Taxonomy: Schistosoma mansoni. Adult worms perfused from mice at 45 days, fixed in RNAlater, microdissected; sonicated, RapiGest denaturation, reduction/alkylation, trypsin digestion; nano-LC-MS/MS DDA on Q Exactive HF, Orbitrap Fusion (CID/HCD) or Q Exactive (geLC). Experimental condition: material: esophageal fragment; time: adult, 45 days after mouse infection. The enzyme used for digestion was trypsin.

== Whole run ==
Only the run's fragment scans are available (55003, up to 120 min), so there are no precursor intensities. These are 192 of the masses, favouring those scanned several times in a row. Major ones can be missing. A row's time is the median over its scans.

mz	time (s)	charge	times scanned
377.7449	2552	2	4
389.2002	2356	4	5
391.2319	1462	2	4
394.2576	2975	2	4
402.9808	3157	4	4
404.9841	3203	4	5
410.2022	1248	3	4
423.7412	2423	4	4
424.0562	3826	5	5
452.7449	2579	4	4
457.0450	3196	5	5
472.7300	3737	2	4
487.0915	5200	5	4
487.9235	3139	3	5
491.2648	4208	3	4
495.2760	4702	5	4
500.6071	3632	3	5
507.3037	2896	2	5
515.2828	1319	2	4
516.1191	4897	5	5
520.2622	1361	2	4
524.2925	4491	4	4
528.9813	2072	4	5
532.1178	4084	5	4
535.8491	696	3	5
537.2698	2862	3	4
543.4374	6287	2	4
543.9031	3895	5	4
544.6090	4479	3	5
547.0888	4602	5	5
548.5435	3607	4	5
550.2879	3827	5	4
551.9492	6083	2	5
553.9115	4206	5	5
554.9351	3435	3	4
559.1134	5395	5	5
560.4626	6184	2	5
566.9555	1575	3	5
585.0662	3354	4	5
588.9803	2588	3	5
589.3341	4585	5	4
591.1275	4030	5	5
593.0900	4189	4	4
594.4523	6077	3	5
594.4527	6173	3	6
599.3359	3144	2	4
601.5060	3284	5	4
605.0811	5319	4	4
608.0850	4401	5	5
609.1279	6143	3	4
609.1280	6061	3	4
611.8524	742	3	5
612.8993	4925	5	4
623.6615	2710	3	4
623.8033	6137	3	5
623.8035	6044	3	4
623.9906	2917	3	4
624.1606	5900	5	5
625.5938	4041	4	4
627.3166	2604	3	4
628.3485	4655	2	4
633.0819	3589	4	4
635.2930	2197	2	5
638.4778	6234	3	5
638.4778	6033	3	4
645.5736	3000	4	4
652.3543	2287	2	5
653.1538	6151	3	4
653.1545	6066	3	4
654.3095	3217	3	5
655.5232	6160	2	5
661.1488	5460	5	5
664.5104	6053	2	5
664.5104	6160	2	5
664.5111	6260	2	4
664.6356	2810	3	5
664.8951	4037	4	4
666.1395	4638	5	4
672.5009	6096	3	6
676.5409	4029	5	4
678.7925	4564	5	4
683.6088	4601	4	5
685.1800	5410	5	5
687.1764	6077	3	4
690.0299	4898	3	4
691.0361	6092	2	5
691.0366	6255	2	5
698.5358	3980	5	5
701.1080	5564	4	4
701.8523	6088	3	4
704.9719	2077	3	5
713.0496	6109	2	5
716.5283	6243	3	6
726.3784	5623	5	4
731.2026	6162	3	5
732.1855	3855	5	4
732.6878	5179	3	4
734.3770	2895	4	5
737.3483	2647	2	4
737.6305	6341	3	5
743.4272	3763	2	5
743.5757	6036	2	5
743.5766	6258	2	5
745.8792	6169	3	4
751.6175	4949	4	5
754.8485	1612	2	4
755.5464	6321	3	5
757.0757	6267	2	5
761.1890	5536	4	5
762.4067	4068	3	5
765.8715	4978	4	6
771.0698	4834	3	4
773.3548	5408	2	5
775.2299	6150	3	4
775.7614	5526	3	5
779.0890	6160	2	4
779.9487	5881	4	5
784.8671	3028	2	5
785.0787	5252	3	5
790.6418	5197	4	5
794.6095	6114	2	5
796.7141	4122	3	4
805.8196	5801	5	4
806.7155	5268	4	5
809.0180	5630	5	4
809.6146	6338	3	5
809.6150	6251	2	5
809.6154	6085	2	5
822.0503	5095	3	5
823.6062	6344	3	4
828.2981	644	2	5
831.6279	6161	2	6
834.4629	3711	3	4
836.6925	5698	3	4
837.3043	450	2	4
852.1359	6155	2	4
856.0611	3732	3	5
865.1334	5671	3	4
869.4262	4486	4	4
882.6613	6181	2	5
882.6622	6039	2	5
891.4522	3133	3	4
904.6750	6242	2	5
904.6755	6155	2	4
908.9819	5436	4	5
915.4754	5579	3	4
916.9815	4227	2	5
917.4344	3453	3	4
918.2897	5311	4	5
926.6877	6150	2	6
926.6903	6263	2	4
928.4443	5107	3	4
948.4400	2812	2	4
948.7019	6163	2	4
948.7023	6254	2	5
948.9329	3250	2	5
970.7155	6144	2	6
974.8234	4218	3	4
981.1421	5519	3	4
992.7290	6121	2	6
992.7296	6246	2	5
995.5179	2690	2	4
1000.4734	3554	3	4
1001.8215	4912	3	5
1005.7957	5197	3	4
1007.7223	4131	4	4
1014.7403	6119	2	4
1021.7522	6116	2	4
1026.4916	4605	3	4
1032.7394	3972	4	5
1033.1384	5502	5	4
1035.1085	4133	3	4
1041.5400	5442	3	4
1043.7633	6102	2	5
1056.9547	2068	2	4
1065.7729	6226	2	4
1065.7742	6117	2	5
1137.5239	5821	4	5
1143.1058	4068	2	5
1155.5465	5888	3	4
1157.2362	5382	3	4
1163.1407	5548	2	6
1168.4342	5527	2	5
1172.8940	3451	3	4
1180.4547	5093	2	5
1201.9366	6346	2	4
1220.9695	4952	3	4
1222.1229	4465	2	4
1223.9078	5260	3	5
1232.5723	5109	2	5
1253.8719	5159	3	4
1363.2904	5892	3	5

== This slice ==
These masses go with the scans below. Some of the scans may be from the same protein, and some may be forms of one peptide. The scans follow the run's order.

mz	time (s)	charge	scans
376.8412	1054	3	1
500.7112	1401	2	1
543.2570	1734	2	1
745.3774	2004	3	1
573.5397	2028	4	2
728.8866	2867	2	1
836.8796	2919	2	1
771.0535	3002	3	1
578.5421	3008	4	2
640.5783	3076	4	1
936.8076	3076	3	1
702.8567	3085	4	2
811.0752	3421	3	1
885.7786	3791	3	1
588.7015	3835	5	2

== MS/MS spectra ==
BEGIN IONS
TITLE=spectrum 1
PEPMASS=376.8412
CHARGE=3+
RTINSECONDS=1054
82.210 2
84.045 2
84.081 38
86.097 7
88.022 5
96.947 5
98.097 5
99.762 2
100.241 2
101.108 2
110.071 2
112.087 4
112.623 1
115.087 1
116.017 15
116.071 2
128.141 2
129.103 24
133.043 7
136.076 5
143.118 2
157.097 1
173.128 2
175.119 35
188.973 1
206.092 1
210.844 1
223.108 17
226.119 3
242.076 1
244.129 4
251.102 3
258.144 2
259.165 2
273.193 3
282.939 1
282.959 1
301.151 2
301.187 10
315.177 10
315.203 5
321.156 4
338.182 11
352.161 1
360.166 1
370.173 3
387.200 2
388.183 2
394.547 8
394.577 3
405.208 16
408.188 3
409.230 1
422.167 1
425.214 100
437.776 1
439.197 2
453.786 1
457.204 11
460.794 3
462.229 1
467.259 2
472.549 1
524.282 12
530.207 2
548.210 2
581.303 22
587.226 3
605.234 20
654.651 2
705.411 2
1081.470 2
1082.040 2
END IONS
Peptide call: KDGSC[Carbamidomethyl]GVSYR [0.99]
Source protein: Filamin (A0A3Q0KB95)
Peak annotations: 175.12 [y1], 338.18 [y2], 425.21 [y3], 524.28 [y4], 581.30 [y5], 244.13 [b2], 301.15 [b3], 388.18 [b4], 548.21 [b5], 605.23 [b6], 321.16 [y2-NH3], 408.19 [y3-NH3], 226.12 [b2-H2O], 370.17 [b4-H2O], 530.21 [b5-H2O], 587.23 [b6-H2O], 101.11 [a1], 129.10 [int GV-CO], 157.10 [int GV], 223.11 [int SY-CO], 251.10 [int SY], 84.08 [Imm-K-NH3], 112.09 [Imm-R-NH3], 133.04 [Imm-C(cam)], 136.08 [Imm-Y]

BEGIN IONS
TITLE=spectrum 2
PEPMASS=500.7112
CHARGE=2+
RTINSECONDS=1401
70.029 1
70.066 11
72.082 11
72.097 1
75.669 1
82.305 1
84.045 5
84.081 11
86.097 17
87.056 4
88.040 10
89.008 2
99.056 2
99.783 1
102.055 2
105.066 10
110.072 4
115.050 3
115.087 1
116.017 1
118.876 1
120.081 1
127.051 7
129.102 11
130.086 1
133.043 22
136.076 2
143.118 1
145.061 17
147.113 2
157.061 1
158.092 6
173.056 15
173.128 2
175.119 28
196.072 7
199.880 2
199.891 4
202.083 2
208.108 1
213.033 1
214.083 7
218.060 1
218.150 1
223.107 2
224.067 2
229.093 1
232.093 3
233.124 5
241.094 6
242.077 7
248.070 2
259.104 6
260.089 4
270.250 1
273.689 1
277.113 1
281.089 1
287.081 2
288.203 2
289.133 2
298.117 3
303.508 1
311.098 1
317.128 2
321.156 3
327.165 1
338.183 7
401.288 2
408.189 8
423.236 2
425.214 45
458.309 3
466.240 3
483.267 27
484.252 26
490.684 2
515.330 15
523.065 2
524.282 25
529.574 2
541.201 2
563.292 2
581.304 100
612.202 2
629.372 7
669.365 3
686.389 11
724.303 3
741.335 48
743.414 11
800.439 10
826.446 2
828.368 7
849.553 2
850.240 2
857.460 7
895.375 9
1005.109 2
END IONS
Compared with scan 1, this peptide measures about 128.09 Da lighter. The peaks in common include that scan's y1, y2, y3, y4 and y5. Moved by the same mass: scan 1's b3 to 173.06 (b2 here), b4 to 260.09 (b3 here).
Peptide call: DGSC[Carbamidomethyl]GVSYR [0.99]
Source protein: Filamin (A0A3Q0KB95)
Peak annotations: 175.12 [y1], 338.18 [y2], 425.21 [y3], 524.28 [y4], 581.30 [y5], 741.34 [y6], 828.37 [y7], 173.06 [b2], 260.09 [b3], 158.09 [y1-NH3], 321.16 [y2-NH3], 408.19 [y3-NH3], 563.29 [y5-H2O], 724.30 [y6-NH3], 242.08 [b3-H2O], 88.04 [a1], 145.06 [a2], 232.09 [a3], 218.06 [int C[Carbamidomethyl]G], 248.07 [int SC[Carbamidomethyl]], 317.13 [int C[Carbamidomethyl]GV], 72.08 [Imm-V], 133.04 [Imm-C(cam)], 136.08 [Imm-Y]

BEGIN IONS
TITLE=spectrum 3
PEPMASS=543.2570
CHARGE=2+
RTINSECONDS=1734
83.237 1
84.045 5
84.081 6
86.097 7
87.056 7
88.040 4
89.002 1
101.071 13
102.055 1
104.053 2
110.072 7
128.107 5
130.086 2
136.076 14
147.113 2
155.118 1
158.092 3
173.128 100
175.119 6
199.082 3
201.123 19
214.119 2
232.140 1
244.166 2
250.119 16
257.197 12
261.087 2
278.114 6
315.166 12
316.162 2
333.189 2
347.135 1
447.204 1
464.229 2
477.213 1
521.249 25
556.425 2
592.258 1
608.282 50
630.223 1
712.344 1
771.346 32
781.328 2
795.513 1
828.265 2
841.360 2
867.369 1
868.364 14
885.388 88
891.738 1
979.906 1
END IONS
Peptide call: TVNYSGMTGR [0.99]
Source protein: Filamin (A0A3Q0KB95)
Peak annotations: 175.12 [y1], 232.14 [y2], 333.19 [y3], 464.23 [y4], 521.25 [y5], 608.28 [y6], 771.35 [y7], 885.39 [y8], 201.12 [b2], 315.17 [b3], 158.09 [y1-NH3], 316.16 [y3-NH3], 447.20 [y4-NH3], 868.36 [y8-NH3], 173.13 [a2], 214.12 [int VN], 250.12 [int NY-CO], 278.11 [int NY], 87.06 [Imm-N], 104.05 [Imm-M], 136.08 [Imm-Y]

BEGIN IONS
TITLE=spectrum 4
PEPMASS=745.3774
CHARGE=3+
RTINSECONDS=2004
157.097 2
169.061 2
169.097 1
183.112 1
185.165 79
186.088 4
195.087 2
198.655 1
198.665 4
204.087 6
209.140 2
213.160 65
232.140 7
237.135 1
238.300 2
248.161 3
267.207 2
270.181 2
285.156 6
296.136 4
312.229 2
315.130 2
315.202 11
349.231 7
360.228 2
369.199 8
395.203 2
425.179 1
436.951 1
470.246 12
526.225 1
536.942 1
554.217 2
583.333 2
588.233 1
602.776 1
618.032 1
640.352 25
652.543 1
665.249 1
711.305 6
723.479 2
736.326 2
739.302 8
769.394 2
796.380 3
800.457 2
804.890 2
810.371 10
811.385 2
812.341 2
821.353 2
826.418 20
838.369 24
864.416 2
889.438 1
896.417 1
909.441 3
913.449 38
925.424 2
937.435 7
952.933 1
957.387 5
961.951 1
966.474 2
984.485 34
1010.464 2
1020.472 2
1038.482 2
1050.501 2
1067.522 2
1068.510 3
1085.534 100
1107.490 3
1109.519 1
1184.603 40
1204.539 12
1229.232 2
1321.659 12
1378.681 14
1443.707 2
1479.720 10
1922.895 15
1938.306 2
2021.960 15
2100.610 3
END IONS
Peptide call: VLVGQEETGHVTASGEGLTHGR [0.99]
Source protein: Filamin (A0A3Q0KB95)
Peak annotations: 232.14 [y2], 369.20 [y3], 470.25 [y4], 583.33 [y5], 640.35 [y6], 769.39 [y7], 826.42 [y8], 984.49 [y10], 1085.53 [y11], 1184.60 [y12], 1378.68 [y14], 1479.72 [y15], 804.89 [y16++], 1922.90 [y19], 961.95 [y19++], 2021.96 [y20], 213.16 [b2], 312.23 [b3], 896.42 [y9-NH3], 966.47 [y10-H2O], 1067.52 [y11-H2O], 1068.51 [y11-NH3], 796.38 [y16-NH3++], 185.17 [a2], 157.10 [int VG], 186.09 [int GQ], 195.09 [int GH], 209.14 [int HV-CO], 237.14 [int HV], 270.18 [int LVG], 285.16 [int VGQ], 296.14 [int TGH], 315.13 [int GQE], 395.20 [int TGHV], 425.18 [int ETGH]

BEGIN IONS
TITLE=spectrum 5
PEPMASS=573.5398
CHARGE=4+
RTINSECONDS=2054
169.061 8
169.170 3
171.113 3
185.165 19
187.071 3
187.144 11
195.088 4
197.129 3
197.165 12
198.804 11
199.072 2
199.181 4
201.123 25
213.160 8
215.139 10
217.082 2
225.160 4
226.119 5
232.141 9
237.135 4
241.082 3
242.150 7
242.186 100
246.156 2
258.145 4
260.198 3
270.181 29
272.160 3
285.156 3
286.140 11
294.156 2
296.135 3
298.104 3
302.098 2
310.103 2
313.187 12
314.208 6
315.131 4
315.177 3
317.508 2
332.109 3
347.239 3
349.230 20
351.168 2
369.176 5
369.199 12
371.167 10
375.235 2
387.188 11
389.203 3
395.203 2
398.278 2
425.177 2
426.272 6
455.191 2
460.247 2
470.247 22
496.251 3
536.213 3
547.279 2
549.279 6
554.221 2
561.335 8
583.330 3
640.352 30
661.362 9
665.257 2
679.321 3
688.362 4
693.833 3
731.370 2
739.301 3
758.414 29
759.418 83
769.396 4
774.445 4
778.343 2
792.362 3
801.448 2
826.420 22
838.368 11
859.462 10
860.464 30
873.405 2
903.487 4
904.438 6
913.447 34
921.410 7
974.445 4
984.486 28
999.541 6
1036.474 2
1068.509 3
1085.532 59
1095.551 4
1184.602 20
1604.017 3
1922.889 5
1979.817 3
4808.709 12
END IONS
Compared with scan 4, the neutral mass is about 57.02 Da heavier. Shared peaks include that scan's y5, y6, y7, y8, y10, y11, y12 and y19. Shifted by that mass: scan 4's b2 to 270.18.
Peptide call: [Carbamidomethyl]-VLVGQEETGHVTASGEGLTHGR [0.70]
Source protein: Filamin (A0A3Q0KB95), if the peptide is right
Peak annotations: 232.14 [y2], 369.20 [y3], 470.25 [y4], 583.33 [y5], 640.35 [y6], 769.40 [y7], 826.42 [y8], 984.49 [y10], 1085.53 [y11], 1184.60 [y12], 1922.89 [y19], 270.18 [b2], 426.27 [b4], 1068.51 [y11-NH3], 731.37 [y15-H2O++], 242.19 [a2], 398.28 [a4], 169.06 [int GE-H2O], 171.11 [int GL], 185.17 [int LV-CO], 187.07 [int GE], 187.14 [int LT-CO], 195.09 [int GH], 197.13 [int LT-H2O], 201.12 [int VT], 213.16 [int LV], 215.14 [int LT], 237.14 [int HV], 272.16 [int VTA], 285.16 [int VGQ], 294.16 [int GHV], 296.14 [int TGH], 315.13 [int GQE], 395.20 [int TGHV], 425.18 [int ETGH]

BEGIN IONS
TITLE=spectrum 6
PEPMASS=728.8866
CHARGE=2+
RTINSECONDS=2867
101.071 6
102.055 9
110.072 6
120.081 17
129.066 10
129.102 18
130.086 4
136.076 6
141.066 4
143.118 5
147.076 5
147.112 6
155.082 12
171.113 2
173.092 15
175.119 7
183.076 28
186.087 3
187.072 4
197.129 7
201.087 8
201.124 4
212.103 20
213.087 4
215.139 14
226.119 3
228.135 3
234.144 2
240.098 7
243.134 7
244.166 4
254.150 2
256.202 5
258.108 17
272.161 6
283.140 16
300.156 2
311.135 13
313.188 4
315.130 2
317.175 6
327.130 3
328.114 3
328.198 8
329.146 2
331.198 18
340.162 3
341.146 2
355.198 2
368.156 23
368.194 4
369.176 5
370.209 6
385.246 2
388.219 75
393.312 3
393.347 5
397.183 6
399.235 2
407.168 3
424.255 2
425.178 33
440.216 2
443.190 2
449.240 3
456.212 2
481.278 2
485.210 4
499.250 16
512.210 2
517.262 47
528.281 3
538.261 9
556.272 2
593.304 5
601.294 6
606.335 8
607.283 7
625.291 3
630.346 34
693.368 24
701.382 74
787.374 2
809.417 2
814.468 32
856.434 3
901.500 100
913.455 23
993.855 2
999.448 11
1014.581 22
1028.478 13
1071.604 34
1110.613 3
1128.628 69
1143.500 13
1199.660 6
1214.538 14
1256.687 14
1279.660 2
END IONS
Peptide call: EAGAGGLSIAIEGPSK [0.99]
Source protein: Filamin (A0A3Q0KB95)
Peak annotations: 147.11 [y1], 234.14 [y2], 331.20 [y3], 388.22 [y4], 517.26 [y5], 630.35 [y6], 701.38 [y7], 814.47 [y8], 901.50 [y9], 1014.58 [y10], 1071.60 [y11], 1128.63 [y12], 1199.66 [y13], 1256.69 [y14], 201.09 [b2], 258.11 [b3], 329.15 [b4], 443.19 [b6], 556.27 [b7], 129.10 [y1-H2O], 130.09 [y1-NH3], 313.19 [y3-H2O], 370.21 [y4-H2O], 499.25 [y5-H2O], 1110.61 [y12-H2O], 183.08 [b2-H2O], 240.10 [b3-H2O], 311.14 [b4-H2O], 368.16 [b5-H2O], 425.18 [b6-H2O], 538.26 [b7-H2O], 625.29 [b8-H2O], 809.42 [b10-H2O], 102.06 [a1], 173.09 [a2], 528.28 [a7], 101.07 [int AG-CO], 129.07 [int AG], 143.12 [int GL-CO], 155.08 [int GP], 171.11 [int GL], 186.09 [int GAG], 187.07 [int EG], 201.12 [int LS], 228.14 [int GGL], 254.15 [int SIA-H2O], 272.16 [int SIA], 300.16 [int IEG], 385.25 [int LSIA]
Probable second peptide in the scan: ELADDGYSGFQVR (2+, m/z 728.84): 175.12 [y1], 243.13 [b2], 606.34 [y5], 693.37 [y6], 856.43 [y7], 913.46 [y8], 1028.48 [y9], 1143.50 [y10], 1214.54 [y11]

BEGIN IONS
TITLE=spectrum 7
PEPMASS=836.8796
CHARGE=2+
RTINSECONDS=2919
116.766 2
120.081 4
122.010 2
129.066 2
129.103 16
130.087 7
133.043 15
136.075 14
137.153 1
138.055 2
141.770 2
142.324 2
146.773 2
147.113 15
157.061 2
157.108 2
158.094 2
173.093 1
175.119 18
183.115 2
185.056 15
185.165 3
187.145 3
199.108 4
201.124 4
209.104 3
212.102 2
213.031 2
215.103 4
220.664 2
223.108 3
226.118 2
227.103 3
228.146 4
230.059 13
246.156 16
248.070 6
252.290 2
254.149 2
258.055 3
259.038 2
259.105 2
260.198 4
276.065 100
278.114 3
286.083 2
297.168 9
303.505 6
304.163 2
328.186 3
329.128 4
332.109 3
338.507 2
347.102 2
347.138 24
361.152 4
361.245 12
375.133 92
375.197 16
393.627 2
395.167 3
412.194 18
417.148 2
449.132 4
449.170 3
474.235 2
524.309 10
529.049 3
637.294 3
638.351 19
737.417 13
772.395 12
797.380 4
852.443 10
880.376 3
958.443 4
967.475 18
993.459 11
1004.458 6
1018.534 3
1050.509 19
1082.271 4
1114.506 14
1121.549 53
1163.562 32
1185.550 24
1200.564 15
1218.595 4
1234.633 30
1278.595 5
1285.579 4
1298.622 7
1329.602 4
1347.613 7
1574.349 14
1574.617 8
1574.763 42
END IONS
Peptide call: C[Carbamidomethyl]DVLAM[Oxidation]DDVNYTIK [0.99]
Source protein: Filamin (A0A3Q0KB95)
Peak annotations: 147.11 [y1], 260.20 [y2], 361.25 [y3], 524.31 [y4], 638.35 [y5], 737.42 [y6], 852.44 [y7], 967.48 [y8], 1114.51 [y9], 1185.55 [y10], 1298.62 [y11], 276.07 [b2], 375.13 [b3], 129.10 [y1-H2O], 130.09 [y1-NH3], 1050.51 [y9-CH4SO], 1121.55 [y10-CH4SO], 1234.63 [y11-CH4SO], 258.06 [b2-H2O], 133.04 [a1], 248.07 [a2], 347.14 [a3], 215.10 [int DV], 278.11 [int NY], 328.19 [int DVL], 449.13 [int AM[Oxidation]DD], 136.08 [Imm-Y]

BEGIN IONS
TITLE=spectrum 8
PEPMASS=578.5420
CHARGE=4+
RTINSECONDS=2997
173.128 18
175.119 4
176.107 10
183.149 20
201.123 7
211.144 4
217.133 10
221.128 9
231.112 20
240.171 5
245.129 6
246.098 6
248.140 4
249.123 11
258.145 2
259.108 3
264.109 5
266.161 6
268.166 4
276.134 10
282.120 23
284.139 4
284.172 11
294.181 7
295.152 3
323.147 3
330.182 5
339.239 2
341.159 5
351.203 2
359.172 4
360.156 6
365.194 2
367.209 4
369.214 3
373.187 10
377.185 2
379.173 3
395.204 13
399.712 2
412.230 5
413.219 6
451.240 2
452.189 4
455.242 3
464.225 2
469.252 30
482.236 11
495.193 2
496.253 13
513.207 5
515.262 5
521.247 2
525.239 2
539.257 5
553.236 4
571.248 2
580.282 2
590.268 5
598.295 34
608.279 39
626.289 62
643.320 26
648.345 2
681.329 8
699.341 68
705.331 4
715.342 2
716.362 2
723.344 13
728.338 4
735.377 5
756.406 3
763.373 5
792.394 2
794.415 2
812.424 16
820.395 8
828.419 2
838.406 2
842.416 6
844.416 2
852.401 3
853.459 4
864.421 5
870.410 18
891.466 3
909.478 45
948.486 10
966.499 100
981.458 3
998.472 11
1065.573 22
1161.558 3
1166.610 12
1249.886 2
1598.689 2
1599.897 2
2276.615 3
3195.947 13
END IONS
Peptide call: GSHISGSPFQFTVGPITEGGAHK [0.99]
Source protein: Filamin (A0A3Q0KB95)
Peak annotations: 284.17 [y2], 412.23 [y4], 469.25 [y5], 598.30 [y6], 699.34 [y7], 812.42 [y8], 909.48 [y9], 455.24 [y9++], 966.50 [y10], 1065.57 [y11], 1166.61 [y12], 282.12 [b3], 395.20 [b4], 482.24 [b5], 539.26 [b6], 626.29 [b7], 723.34 [b8], 870.41 [b9], 998.47 [b10], 266.16 [y2-H2O], 580.28 [y6-H2O], 681.33 [y7-H2O], 794.42 [y8-H2O], 891.47 [y9-H2O], 948.49 [y10-H2O], 648.35 [y13-H2O++], 264.11 [b3-H2O], 464.23 [b5-H2O], 521.25 [b6-H2O], 608.28 [b7-H2O], 705.33 [b8-H2O], 852.40 [b9-H2O], 367.21 [a4], 842.42 [a9], 173.13 [int IS-CO], 183.15 [int PI-CO], 201.12 [int IS], 211.14 [int PI], 217.13 [int PF-CO], 221.13 [int FT-CO], 231.11 [int FT-H2O], 245.13 [int PF], 248.14 [int FQ-CO], 249.12 [int FT], 258.15 [int ISG], 268.17 [int GPI], 276.13 [int FQ], 323.15 [int GGAH], 359.17 [int QFT-H2O], 369.21 [int GPIT], 373.19 [int PFQ], 377.19 [int QFT]

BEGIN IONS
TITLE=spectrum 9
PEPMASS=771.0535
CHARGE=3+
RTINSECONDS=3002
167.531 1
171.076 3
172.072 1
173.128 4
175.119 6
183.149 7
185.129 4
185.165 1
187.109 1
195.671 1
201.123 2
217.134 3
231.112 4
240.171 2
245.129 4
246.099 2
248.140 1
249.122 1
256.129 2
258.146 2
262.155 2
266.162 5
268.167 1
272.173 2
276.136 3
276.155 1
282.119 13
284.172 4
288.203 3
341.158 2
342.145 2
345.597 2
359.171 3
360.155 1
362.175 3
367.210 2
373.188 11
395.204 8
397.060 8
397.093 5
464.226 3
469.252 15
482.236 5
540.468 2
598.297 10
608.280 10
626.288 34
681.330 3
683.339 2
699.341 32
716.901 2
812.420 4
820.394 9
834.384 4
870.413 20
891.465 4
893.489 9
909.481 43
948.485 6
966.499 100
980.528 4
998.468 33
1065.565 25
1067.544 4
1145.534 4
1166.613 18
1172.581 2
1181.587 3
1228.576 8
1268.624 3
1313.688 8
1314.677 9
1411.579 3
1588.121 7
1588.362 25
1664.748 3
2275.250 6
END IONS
Same neutral mass as scan 8, in a different charge state and at about the same time. Recurring here: scan 8's y5, y6, y7, y8, y9, y10, y11 and y12.
Peptide call: GSHISGSPFQFTVGPITEGGAHK [0.99]
Source protein: Filamin (A0A3Q0KB95)
Peak annotations: 284.17 [y2], 469.25 [y5], 598.30 [y6], 699.34 [y7], 812.42 [y8], 909.48 [y9], 966.50 [y10], 1065.57 [y11], 1166.61 [y12], 1313.69 [y13], 282.12 [b3], 395.20 [b4], 482.24 [b5], 626.29 [b7], 362.18 [b8++], 870.41 [b9], 998.47 [b10], 1145.53 [b11], 266.16 [y2-H2O], 681.33 [y7-H2O], 891.47 [y9-H2O], 948.49 [y10-H2O], 464.23 [b5-H2O], 608.28 [b7-H2O], 1228.58 [b12-H2O], 367.21 [a4], 173.13 [int IS-CO], 201.12 [int IS], 217.13 [int PF-CO], 231.11 [int FT-H2O], 245.13 [int PF], 248.14 [int FQ-CO], 249.12 [int FT], 258.15 [int ISG], 268.17 [int GPI], 276.14 [int FQ], 373.19 [int PFQ]

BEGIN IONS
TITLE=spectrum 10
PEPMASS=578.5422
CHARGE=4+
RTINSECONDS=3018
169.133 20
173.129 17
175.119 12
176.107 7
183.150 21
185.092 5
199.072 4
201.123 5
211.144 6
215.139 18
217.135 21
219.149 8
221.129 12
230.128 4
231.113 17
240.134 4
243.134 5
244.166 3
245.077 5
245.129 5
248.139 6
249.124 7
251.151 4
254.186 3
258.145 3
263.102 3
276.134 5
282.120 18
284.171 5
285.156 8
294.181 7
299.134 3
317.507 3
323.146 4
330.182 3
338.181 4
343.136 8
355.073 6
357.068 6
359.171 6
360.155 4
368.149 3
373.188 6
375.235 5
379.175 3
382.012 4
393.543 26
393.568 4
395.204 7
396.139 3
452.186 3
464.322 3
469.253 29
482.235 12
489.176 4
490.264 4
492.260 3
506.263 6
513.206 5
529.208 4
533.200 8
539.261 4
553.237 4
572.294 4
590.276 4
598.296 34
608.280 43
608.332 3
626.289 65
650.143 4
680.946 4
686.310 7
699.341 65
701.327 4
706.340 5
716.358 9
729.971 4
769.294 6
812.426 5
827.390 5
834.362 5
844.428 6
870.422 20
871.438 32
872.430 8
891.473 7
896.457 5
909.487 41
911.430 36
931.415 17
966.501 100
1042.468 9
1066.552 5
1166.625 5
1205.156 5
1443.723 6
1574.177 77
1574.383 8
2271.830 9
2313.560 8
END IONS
Same precursor as scan 8 and at about the same time. The peaks in common include scan 8's y2, y5, y6, y7, y8, y9, y10 and y12.
Peptide call: GSHISGSPFQFTVGPITEGGAHK [0.99]
Source protein: Filamin (A0A3Q0KB95)
Peak annotations: 284.17 [y2], 469.25 [y5], 598.30 [y6], 699.34 [y7], 812.43 [y8], 909.49 [y9], 966.50 [y10], 1166.63 [y12], 282.12 [b3], 395.20 [b4], 482.24 [b5], 539.26 [b6], 626.29 [b7], 870.42 [b9], 338.18 [y3-NH3], 891.47 [y9-H2O], 608.28 [b7-H2O], 173.13 [int IS-CO], 183.15 [int PI-CO], 185.09 [int SP], 201.12 [int IS], 211.14 [int PI], 215.14 [int IT], 217.14 [int PF-CO], 221.13 [int FT-CO], 231.11 [int FT-H2O], 240.13 [int ISG-H2O], 245.13 [int PF], 248.14 [int FQ-CO], 249.12 [int FT], 251.15 [int HI], 258.15 [int ISG], 276.13 [int FQ], 323.15 [int GGAH], 373.19 [int PFQ]

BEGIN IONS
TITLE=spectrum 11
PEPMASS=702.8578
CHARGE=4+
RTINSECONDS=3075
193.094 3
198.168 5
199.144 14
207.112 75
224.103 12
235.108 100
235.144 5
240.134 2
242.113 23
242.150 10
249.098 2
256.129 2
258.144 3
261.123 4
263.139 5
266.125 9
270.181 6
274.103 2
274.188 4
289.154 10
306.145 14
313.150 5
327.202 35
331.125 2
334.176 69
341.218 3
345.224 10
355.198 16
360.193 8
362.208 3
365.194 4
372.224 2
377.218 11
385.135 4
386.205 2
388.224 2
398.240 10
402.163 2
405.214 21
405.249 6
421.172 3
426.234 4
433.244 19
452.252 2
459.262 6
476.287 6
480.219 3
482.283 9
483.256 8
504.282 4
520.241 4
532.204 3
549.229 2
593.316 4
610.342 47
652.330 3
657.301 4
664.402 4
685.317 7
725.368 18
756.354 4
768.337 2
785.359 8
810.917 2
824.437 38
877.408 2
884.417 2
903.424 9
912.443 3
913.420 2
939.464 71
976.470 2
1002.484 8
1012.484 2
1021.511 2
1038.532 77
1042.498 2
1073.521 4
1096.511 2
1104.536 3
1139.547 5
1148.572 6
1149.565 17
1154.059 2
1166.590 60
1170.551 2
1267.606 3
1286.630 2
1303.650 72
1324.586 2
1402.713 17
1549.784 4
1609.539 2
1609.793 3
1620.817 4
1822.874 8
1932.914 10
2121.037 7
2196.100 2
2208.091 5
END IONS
Peptide call: AYVVAPSGIQSDAFVHQVDVDQHAVR [0.99]
Source protein: Filamin (A0A3Q0KB95)
Peak annotations: 274.19 [y2], 345.22 [y3], 482.28 [y4], 610.34 [y5], 725.37 [y6], 824.44 [y7], 939.46 [y8], 1038.53 [y9], 1166.59 [y10], 1303.65 [y11], 652.33 [y11++], 1402.71 [y12], 1549.78 [y13], 1620.82 [y14], 810.92 [y14++], 1822.87 [y16], 2121.04 [y19], 2208.09 [y20], 1104.54 [y20++], 235.11 [b2], 334.18 [b3], 433.24 [b4], 504.28 [b5], 593.32 [y5-NH3], 1021.51 [y9-NH3], 1148.57 [y10-H2O], 1149.57 [y10-NH3], 1286.63 [y11-NH3], 903.42 [y16-NH3++], 1932.91 [y17-H2O], 207.11 [a2], 405.25 [a4], 476.29 [a5], 199.14 [int VV], 224.10 [int PSG-H2O], 235.14 [int YV-CO], 240.13 [int SGI-H2O], 242.11 [int PSG], 242.15 [int IQ], 256.13 [int APS], 258.14 [int SGI], 263.14 [int YV], 266.13 [int HQ], 270.18 [int VVA], 274.10 [int SDA], 313.15 [int APSG], 331.13 [int QSD], 355.20 [int VAPS], 362.21 [int YVV], 365.19 [int VHQ], 386.21 [int SGIQ], 402.16 [int QSDA], 421.17 [int SDAF], 480.22 [int HQVD], 483.26 [int PSGIQ]

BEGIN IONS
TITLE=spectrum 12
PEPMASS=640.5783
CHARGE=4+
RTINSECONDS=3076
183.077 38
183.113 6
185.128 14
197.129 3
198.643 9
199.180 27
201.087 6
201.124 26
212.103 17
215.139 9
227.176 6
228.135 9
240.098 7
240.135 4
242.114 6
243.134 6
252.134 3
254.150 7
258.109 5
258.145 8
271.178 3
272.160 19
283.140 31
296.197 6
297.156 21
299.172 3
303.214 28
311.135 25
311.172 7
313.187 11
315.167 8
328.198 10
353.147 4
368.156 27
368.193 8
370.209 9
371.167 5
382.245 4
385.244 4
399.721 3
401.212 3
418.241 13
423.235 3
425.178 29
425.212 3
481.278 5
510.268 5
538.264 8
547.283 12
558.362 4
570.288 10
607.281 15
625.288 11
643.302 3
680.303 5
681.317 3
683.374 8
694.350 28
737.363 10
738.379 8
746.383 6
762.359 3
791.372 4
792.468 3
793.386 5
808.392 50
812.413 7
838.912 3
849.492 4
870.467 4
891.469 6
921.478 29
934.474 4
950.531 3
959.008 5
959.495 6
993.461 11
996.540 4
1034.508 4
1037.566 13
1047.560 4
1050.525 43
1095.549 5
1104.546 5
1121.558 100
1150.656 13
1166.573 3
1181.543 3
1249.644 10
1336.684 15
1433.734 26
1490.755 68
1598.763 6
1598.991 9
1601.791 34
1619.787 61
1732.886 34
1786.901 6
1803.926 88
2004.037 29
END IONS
Compared with scan 6, the neutral mass is about 1102.53 Da heavier. The peaks in common include that scan's b2 and b3. Moved by the same mass: scan 6's y1 to 1249.64 (y10 here), y2 to 1336.68 (y11 here), y3 to 1433.73 (y12 here), y4 to 1490.76 (y13 here), y5 to 1619.79 (y14 here).
Peptide call: EAGAGGLSIAIEGPSKAEINFEDRK [0.90]
Source protein: Filamin (A0A3Q0KB95)
Peak annotations: 303.21 [y2], 418.24 [y3], 547.28 [y4], 694.35 [y5], 808.39 [y6], 921.48 [y7], 1050.53 [y8], 1121.56 [y9], 1249.64 [y10], 1336.68 [y11], 1433.73 [y12], 1490.76 [y13], 1619.79 [y14], 1732.89 [y15], 1803.93 [y16], 959.01 [y17++], 2004.04 [y18], 201.09 [b2], 258.11 [b3], 643.30 [b8], 401.21 [y3-NH3], 791.37 [y6-NH3], 737.36 [y13-NH3++], 1601.79 [y14-H2O], 1786.90 [y16-NH3], 183.08 [b2-H2O], 240.10 [b3-H2O], 311.14 [b4-H2O], 368.16 [b5-H2O], 425.18 [b6-H2O], 538.26 [b7-H2O], 625.29 [b8-H2O], 738.38 [b9-H2O], 183.11 [int LS-H2O], 185.13 [int IA], 201.12 [int LS], 215.14 [int IE-CO], 228.14 [int IN], 240.14 [int GLS-H2O], 242.11 [int GPS], 243.13 [int IE], 254.15 [int SIA-H2O], 258.15 [int GLS], 272.16 [int SIA], 299.17 [int AGGL], 313.19 [int PSK], 315.17 [int GGLS], 370.21 [int GPSK], 385.24 [int LSIA]

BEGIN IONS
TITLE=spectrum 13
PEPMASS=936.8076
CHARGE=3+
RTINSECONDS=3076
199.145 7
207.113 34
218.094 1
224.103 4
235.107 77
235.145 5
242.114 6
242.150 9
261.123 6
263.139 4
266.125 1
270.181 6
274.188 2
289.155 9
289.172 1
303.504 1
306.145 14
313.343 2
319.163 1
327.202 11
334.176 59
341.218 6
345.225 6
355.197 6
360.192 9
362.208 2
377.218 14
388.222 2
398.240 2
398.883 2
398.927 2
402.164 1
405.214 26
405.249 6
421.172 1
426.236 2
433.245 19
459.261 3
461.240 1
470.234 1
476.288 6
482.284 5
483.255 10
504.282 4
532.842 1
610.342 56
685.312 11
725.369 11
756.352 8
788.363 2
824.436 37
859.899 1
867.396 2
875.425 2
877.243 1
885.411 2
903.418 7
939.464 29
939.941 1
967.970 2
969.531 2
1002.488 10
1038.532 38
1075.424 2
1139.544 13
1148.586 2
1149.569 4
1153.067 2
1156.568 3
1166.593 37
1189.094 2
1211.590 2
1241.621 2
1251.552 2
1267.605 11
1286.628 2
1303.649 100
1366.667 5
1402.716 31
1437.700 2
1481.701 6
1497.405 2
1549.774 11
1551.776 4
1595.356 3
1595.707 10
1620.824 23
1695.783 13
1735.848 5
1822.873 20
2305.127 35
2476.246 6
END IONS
Same neutral mass as scan 11, at another charge and at about the same time. The peaks in common include that scan's y8, y9, y10, y11, y12, y13, y14 and y16.
Peptide call: AYVVAPSGIQSDAFVHQVDVDQHAVR [0.99]
Source protein: Filamin (A0A3Q0KB95)
Peak annotations: 274.19 [y2], 345.23 [y3], 482.28 [y4], 610.34 [y5], 725.37 [y6], 824.44 [y7], 939.46 [y8], 470.23 [y8++], 1038.53 [y9], 1166.59 [y10], 1303.65 [y11], 1402.72 [y12], 1549.77 [y13], 1620.82 [y14], 1735.85 [y15], 1822.87 [y16], 2305.13 [y21], 1153.07 [y21++], 235.11 [b2], 334.18 [b3], 433.25 [b4], 504.28 [b5], 1148.59 [y10-H2O], 1149.57 [y10-NH3], 1286.63 [y11-NH3], 1241.62 [b13-H2O], 207.11 [a2], 405.25 [a4], 476.29 [a5], 199.15 [int VV], 224.10 [int PSG-H2O], 235.15 [int YV-CO], 242.11 [int PSG], 242.15 [int IQ], 263.14 [int YV], 266.13 [int HQ], 270.18 [int VVA], 355.20 [int VAPS], 362.21 [int YVV], 402.16 [int QSDA], 421.17 [int SDAF], 483.26 [int PSGIQ]

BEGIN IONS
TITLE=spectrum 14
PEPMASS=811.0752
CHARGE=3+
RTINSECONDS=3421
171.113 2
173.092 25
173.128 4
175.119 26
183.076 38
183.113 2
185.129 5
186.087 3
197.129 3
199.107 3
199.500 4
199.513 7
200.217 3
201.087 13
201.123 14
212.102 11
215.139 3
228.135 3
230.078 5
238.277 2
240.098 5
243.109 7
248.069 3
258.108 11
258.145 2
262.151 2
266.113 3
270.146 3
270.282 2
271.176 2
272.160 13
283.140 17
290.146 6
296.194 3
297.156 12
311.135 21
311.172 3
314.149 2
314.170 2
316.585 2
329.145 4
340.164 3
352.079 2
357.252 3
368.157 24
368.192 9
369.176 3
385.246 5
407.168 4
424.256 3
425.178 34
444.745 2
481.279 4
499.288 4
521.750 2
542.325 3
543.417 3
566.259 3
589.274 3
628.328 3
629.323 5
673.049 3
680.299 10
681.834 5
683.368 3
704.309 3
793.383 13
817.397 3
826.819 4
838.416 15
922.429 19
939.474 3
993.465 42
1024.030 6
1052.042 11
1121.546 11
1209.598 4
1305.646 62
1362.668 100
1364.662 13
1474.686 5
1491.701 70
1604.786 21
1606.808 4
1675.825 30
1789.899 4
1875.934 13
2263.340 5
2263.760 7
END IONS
Compared with scan 12, this peptide measures about 128.08 Da lighter. The peaks in common include that scan's b2 and b3. Shifted by that mass: scan 12's y5 to 566.26 (y4 here), y6 to 680.30 (y5 here), y7 to 793.38 (y6 here), y8 to 922.43 (y7 here), y9 to 993.47 (y8 here).
Peptide call: EAGAGGLSIAIEGPSKAEINFEDR [0.99]
Source protein: Filamin (A0A3Q0KB95)
Peak annotations: 175.12 [y1], 290.15 [y2], 566.26 [y4], 680.30 [y5], 793.38 [y6], 922.43 [y7], 993.47 [y8], 1121.55 [y9], 1305.65 [y11], 1362.67 [y12], 681.83 [y12++], 1491.70 [y13], 1604.79 [y14], 1675.83 [y15], 838.42 [y15++], 1875.93 [y17], 1052.04 [y20++], 201.09 [b2], 258.11 [b3], 329.15 [b4], 1474.69 [y13-NH3], 183.08 [b2-H2O], 240.10 [b3-H2O], 311.14 [b4-H2O], 368.16 [b5-H2O], 425.18 [b6-H2O], 173.09 [a2], 171.11 [int GL], 173.13 [int LS-CO], 183.11 [int LS-H2O], 185.13 [int IA], 186.09 [int GAG], 201.12 [int LS], 228.14 [int IN], 243.11 [int GAGG], 258.15 [int GLS], 272.16 [int SIA], 314.17 [int AIE], 385.25 [int LSIA]

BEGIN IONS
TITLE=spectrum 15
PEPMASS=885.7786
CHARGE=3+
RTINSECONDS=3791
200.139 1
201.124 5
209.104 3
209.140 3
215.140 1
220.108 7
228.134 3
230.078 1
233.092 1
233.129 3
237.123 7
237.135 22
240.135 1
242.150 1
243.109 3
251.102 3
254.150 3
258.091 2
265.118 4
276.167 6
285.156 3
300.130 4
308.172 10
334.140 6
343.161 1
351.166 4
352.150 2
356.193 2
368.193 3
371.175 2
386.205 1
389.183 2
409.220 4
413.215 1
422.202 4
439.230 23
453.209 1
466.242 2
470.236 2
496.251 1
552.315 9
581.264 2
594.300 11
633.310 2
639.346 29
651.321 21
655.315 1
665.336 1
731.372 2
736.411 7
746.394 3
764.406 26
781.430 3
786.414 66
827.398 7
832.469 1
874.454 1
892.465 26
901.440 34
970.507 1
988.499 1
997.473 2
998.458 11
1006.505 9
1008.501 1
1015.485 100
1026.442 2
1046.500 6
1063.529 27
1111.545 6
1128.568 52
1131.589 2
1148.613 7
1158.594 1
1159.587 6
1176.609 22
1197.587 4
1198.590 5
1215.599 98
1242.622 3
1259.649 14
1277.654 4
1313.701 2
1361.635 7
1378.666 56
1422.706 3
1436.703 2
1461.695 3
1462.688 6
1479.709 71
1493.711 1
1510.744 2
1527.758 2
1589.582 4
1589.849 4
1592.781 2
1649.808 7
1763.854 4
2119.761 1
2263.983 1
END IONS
Peptide call: VHATGQGLQNGLTYSLNDFSIYTR [0.99]
Source protein: Filamin (A0A3Q0KB95)
Peak annotations: 276.17 [y2], 439.23 [y3], 552.32 [y4], 639.35 [y5], 786.41 [y6], 901.44 [y7], 1015.49 [y8], 1128.57 [y9], 1215.60 [y10], 1378.67 [y11], 1479.71 [y12], 1592.78 [y13], 1649.81 [y14], 1763.85 [y15], 237.14 [b2], 308.17 [b3], 409.22 [b4], 466.24 [b5], 594.30 [b6], 651.32 [b7], 764.41 [b8], 892.47 [b9], 1006.51 [b10], 1063.53 [b11], 1176.61 [b12], 1277.65 [b13], 1527.76 [b15], 422.20 [y3-NH3], 997.47 [y8-H2O], 998.46 [y8-NH3], 1111.55 [y9-NH3], 1197.59 [y10-H2O], 1361.64 [y11-NH3], 1461.70 [y12-H2O], 1462.69 [y12-NH3], 633.31 [b7-H2O], 746.39 [b8-H2O], 874.45 [b9-H2O], 988.50 [b10-H2O], 1046.50 [b11-NH3], 1158.59 [b12-H2O], 1159.59 [b12-NH3], 1259.65 [b13-H2O], 1422.71 [b14-H2O], 209.14 [a2], 736.41 [a8], 1148.61 [a12], 200.14 [int LN-CO], 201.12 [int SL], 209.10 [int HA], 215.14 [int LT], 228.13 [int LN], 230.08 [int ND], 233.09 [int YS-H2O], 237.12 [int TY-CO], 242.15 [int LQ], 243.11 [int QN], 251.10 [int YS], 265.12 [int TY], 285.16 [int NGL], 300.13 [int QNG], 334.14 [int TYS-H2O], 343.16 [int LND], 352.15 [int TYS], 356.19 [int LQN], 386.21 [int NGLT], 413.22 [int GLQN], 1198.59 [y10-H2O M+1]

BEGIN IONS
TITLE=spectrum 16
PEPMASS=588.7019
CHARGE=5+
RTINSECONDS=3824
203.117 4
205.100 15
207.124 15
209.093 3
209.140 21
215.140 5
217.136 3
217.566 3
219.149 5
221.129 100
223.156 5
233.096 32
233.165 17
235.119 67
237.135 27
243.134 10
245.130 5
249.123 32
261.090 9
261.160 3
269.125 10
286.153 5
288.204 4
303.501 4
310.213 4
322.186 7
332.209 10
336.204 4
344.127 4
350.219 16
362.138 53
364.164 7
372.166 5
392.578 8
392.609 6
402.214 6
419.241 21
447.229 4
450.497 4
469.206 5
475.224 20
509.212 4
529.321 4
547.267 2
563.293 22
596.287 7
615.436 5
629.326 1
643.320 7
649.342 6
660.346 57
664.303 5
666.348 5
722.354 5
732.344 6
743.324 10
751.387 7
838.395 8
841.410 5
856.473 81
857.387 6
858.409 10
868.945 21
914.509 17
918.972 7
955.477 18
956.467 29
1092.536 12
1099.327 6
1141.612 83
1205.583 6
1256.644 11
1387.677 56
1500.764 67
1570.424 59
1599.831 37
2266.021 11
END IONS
Peptide call: FTPHENGAHLVHVLMDERPVPGSPFR [0.99]
Source protein: Filamin (A0A3Q0KB95)
Peak annotations: 322.19 [y2], 419.24 [y3], 563.29 [y5], 660.35 [y6], 856.47 [y8], 1141.61 [y10], 1256.64 [y11], 1387.68 [y12], 1500.76 [y13], 1599.83 [y14], 868.95 [y15++], 249.12 [b2], 402.21 [y3-NH3], 221.13 [a2], 207.12 [int PH-CO], 209.14 [int VH-CO], 217.14 [int LM-CO], 235.12 [int PH], 237.14 [int VH], 245.13 [int LM], 286.15 [int ER], 336.20 [int VHV], 350.22 [int HLV], 364.16 [int PHE]

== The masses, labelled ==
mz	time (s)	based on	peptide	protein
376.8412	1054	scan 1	KDGSC[Carbamidomethyl]GVSYR	Filamin (A0A3Q0KB95)
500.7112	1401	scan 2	DGSC[Carbamidomethyl]GVSYR	Filamin (A0A3Q0KB95)
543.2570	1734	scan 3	TVNYSGMTGR	Filamin (A0A3Q0KB95)
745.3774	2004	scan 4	VLVGQEETGHVTASGEGLTHGR	Filamin (A0A3Q0KB95)
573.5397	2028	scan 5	[Carbamidomethyl]-VLVGQEETGHVTASGEGLTHGR (uncertain)	Filamin (A0A3Q0KB95), if the peptide is right
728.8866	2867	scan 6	EAGAGGLSIAIEGPSK	Filamin (A0A3Q0KB95)
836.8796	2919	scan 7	C[Carbamidomethyl]DVLAM[Oxidation]DDVNYTIK	Filamin (A0A3Q0KB95)
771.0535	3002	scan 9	GSHISGSPFQFTVGPITEGGAHK	Filamin (A0A3Q0KB95)
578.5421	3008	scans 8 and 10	GSHISGSPFQFTVGPITEGGAHK	Filamin (A0A3Q0KB95)
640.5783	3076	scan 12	EAGAGGLSIAIEGPSKAEINFEDRK	Filamin (A0A3Q0KB95)
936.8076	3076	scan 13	AYVVAPSGIQSDAFVHQVDVDQHAVR	Filamin (A0A3Q0KB95)
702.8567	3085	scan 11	AYVVAPSGIQSDAFVHQVDVDQHAVR	Filamin (A0A3Q0KB95)
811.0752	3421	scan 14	EAGAGGLSIAIEGPSKAEINFEDR	Filamin (A0A3Q0KB95)
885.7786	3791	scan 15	VHATGQGLQNGLTYSLNDFSIYTR	Filamin (A0A3Q0KB95)
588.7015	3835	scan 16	FTPHENGAHLVHVLMDERPVPGSPFR	Filamin (A0A3Q0KB95)

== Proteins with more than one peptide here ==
- Scans 1, 2, 3, 4, 6, 7, 8, 9, 10, 11, 12, 13, 14, 15 and 16: 12 peptides of Filamin (A0A3Q0KB95). These scans cover residues 2026-2039, 2056-2136, 2198-2207 and 2210-2283 of its 2483 residues. Scan 5 may belong here too.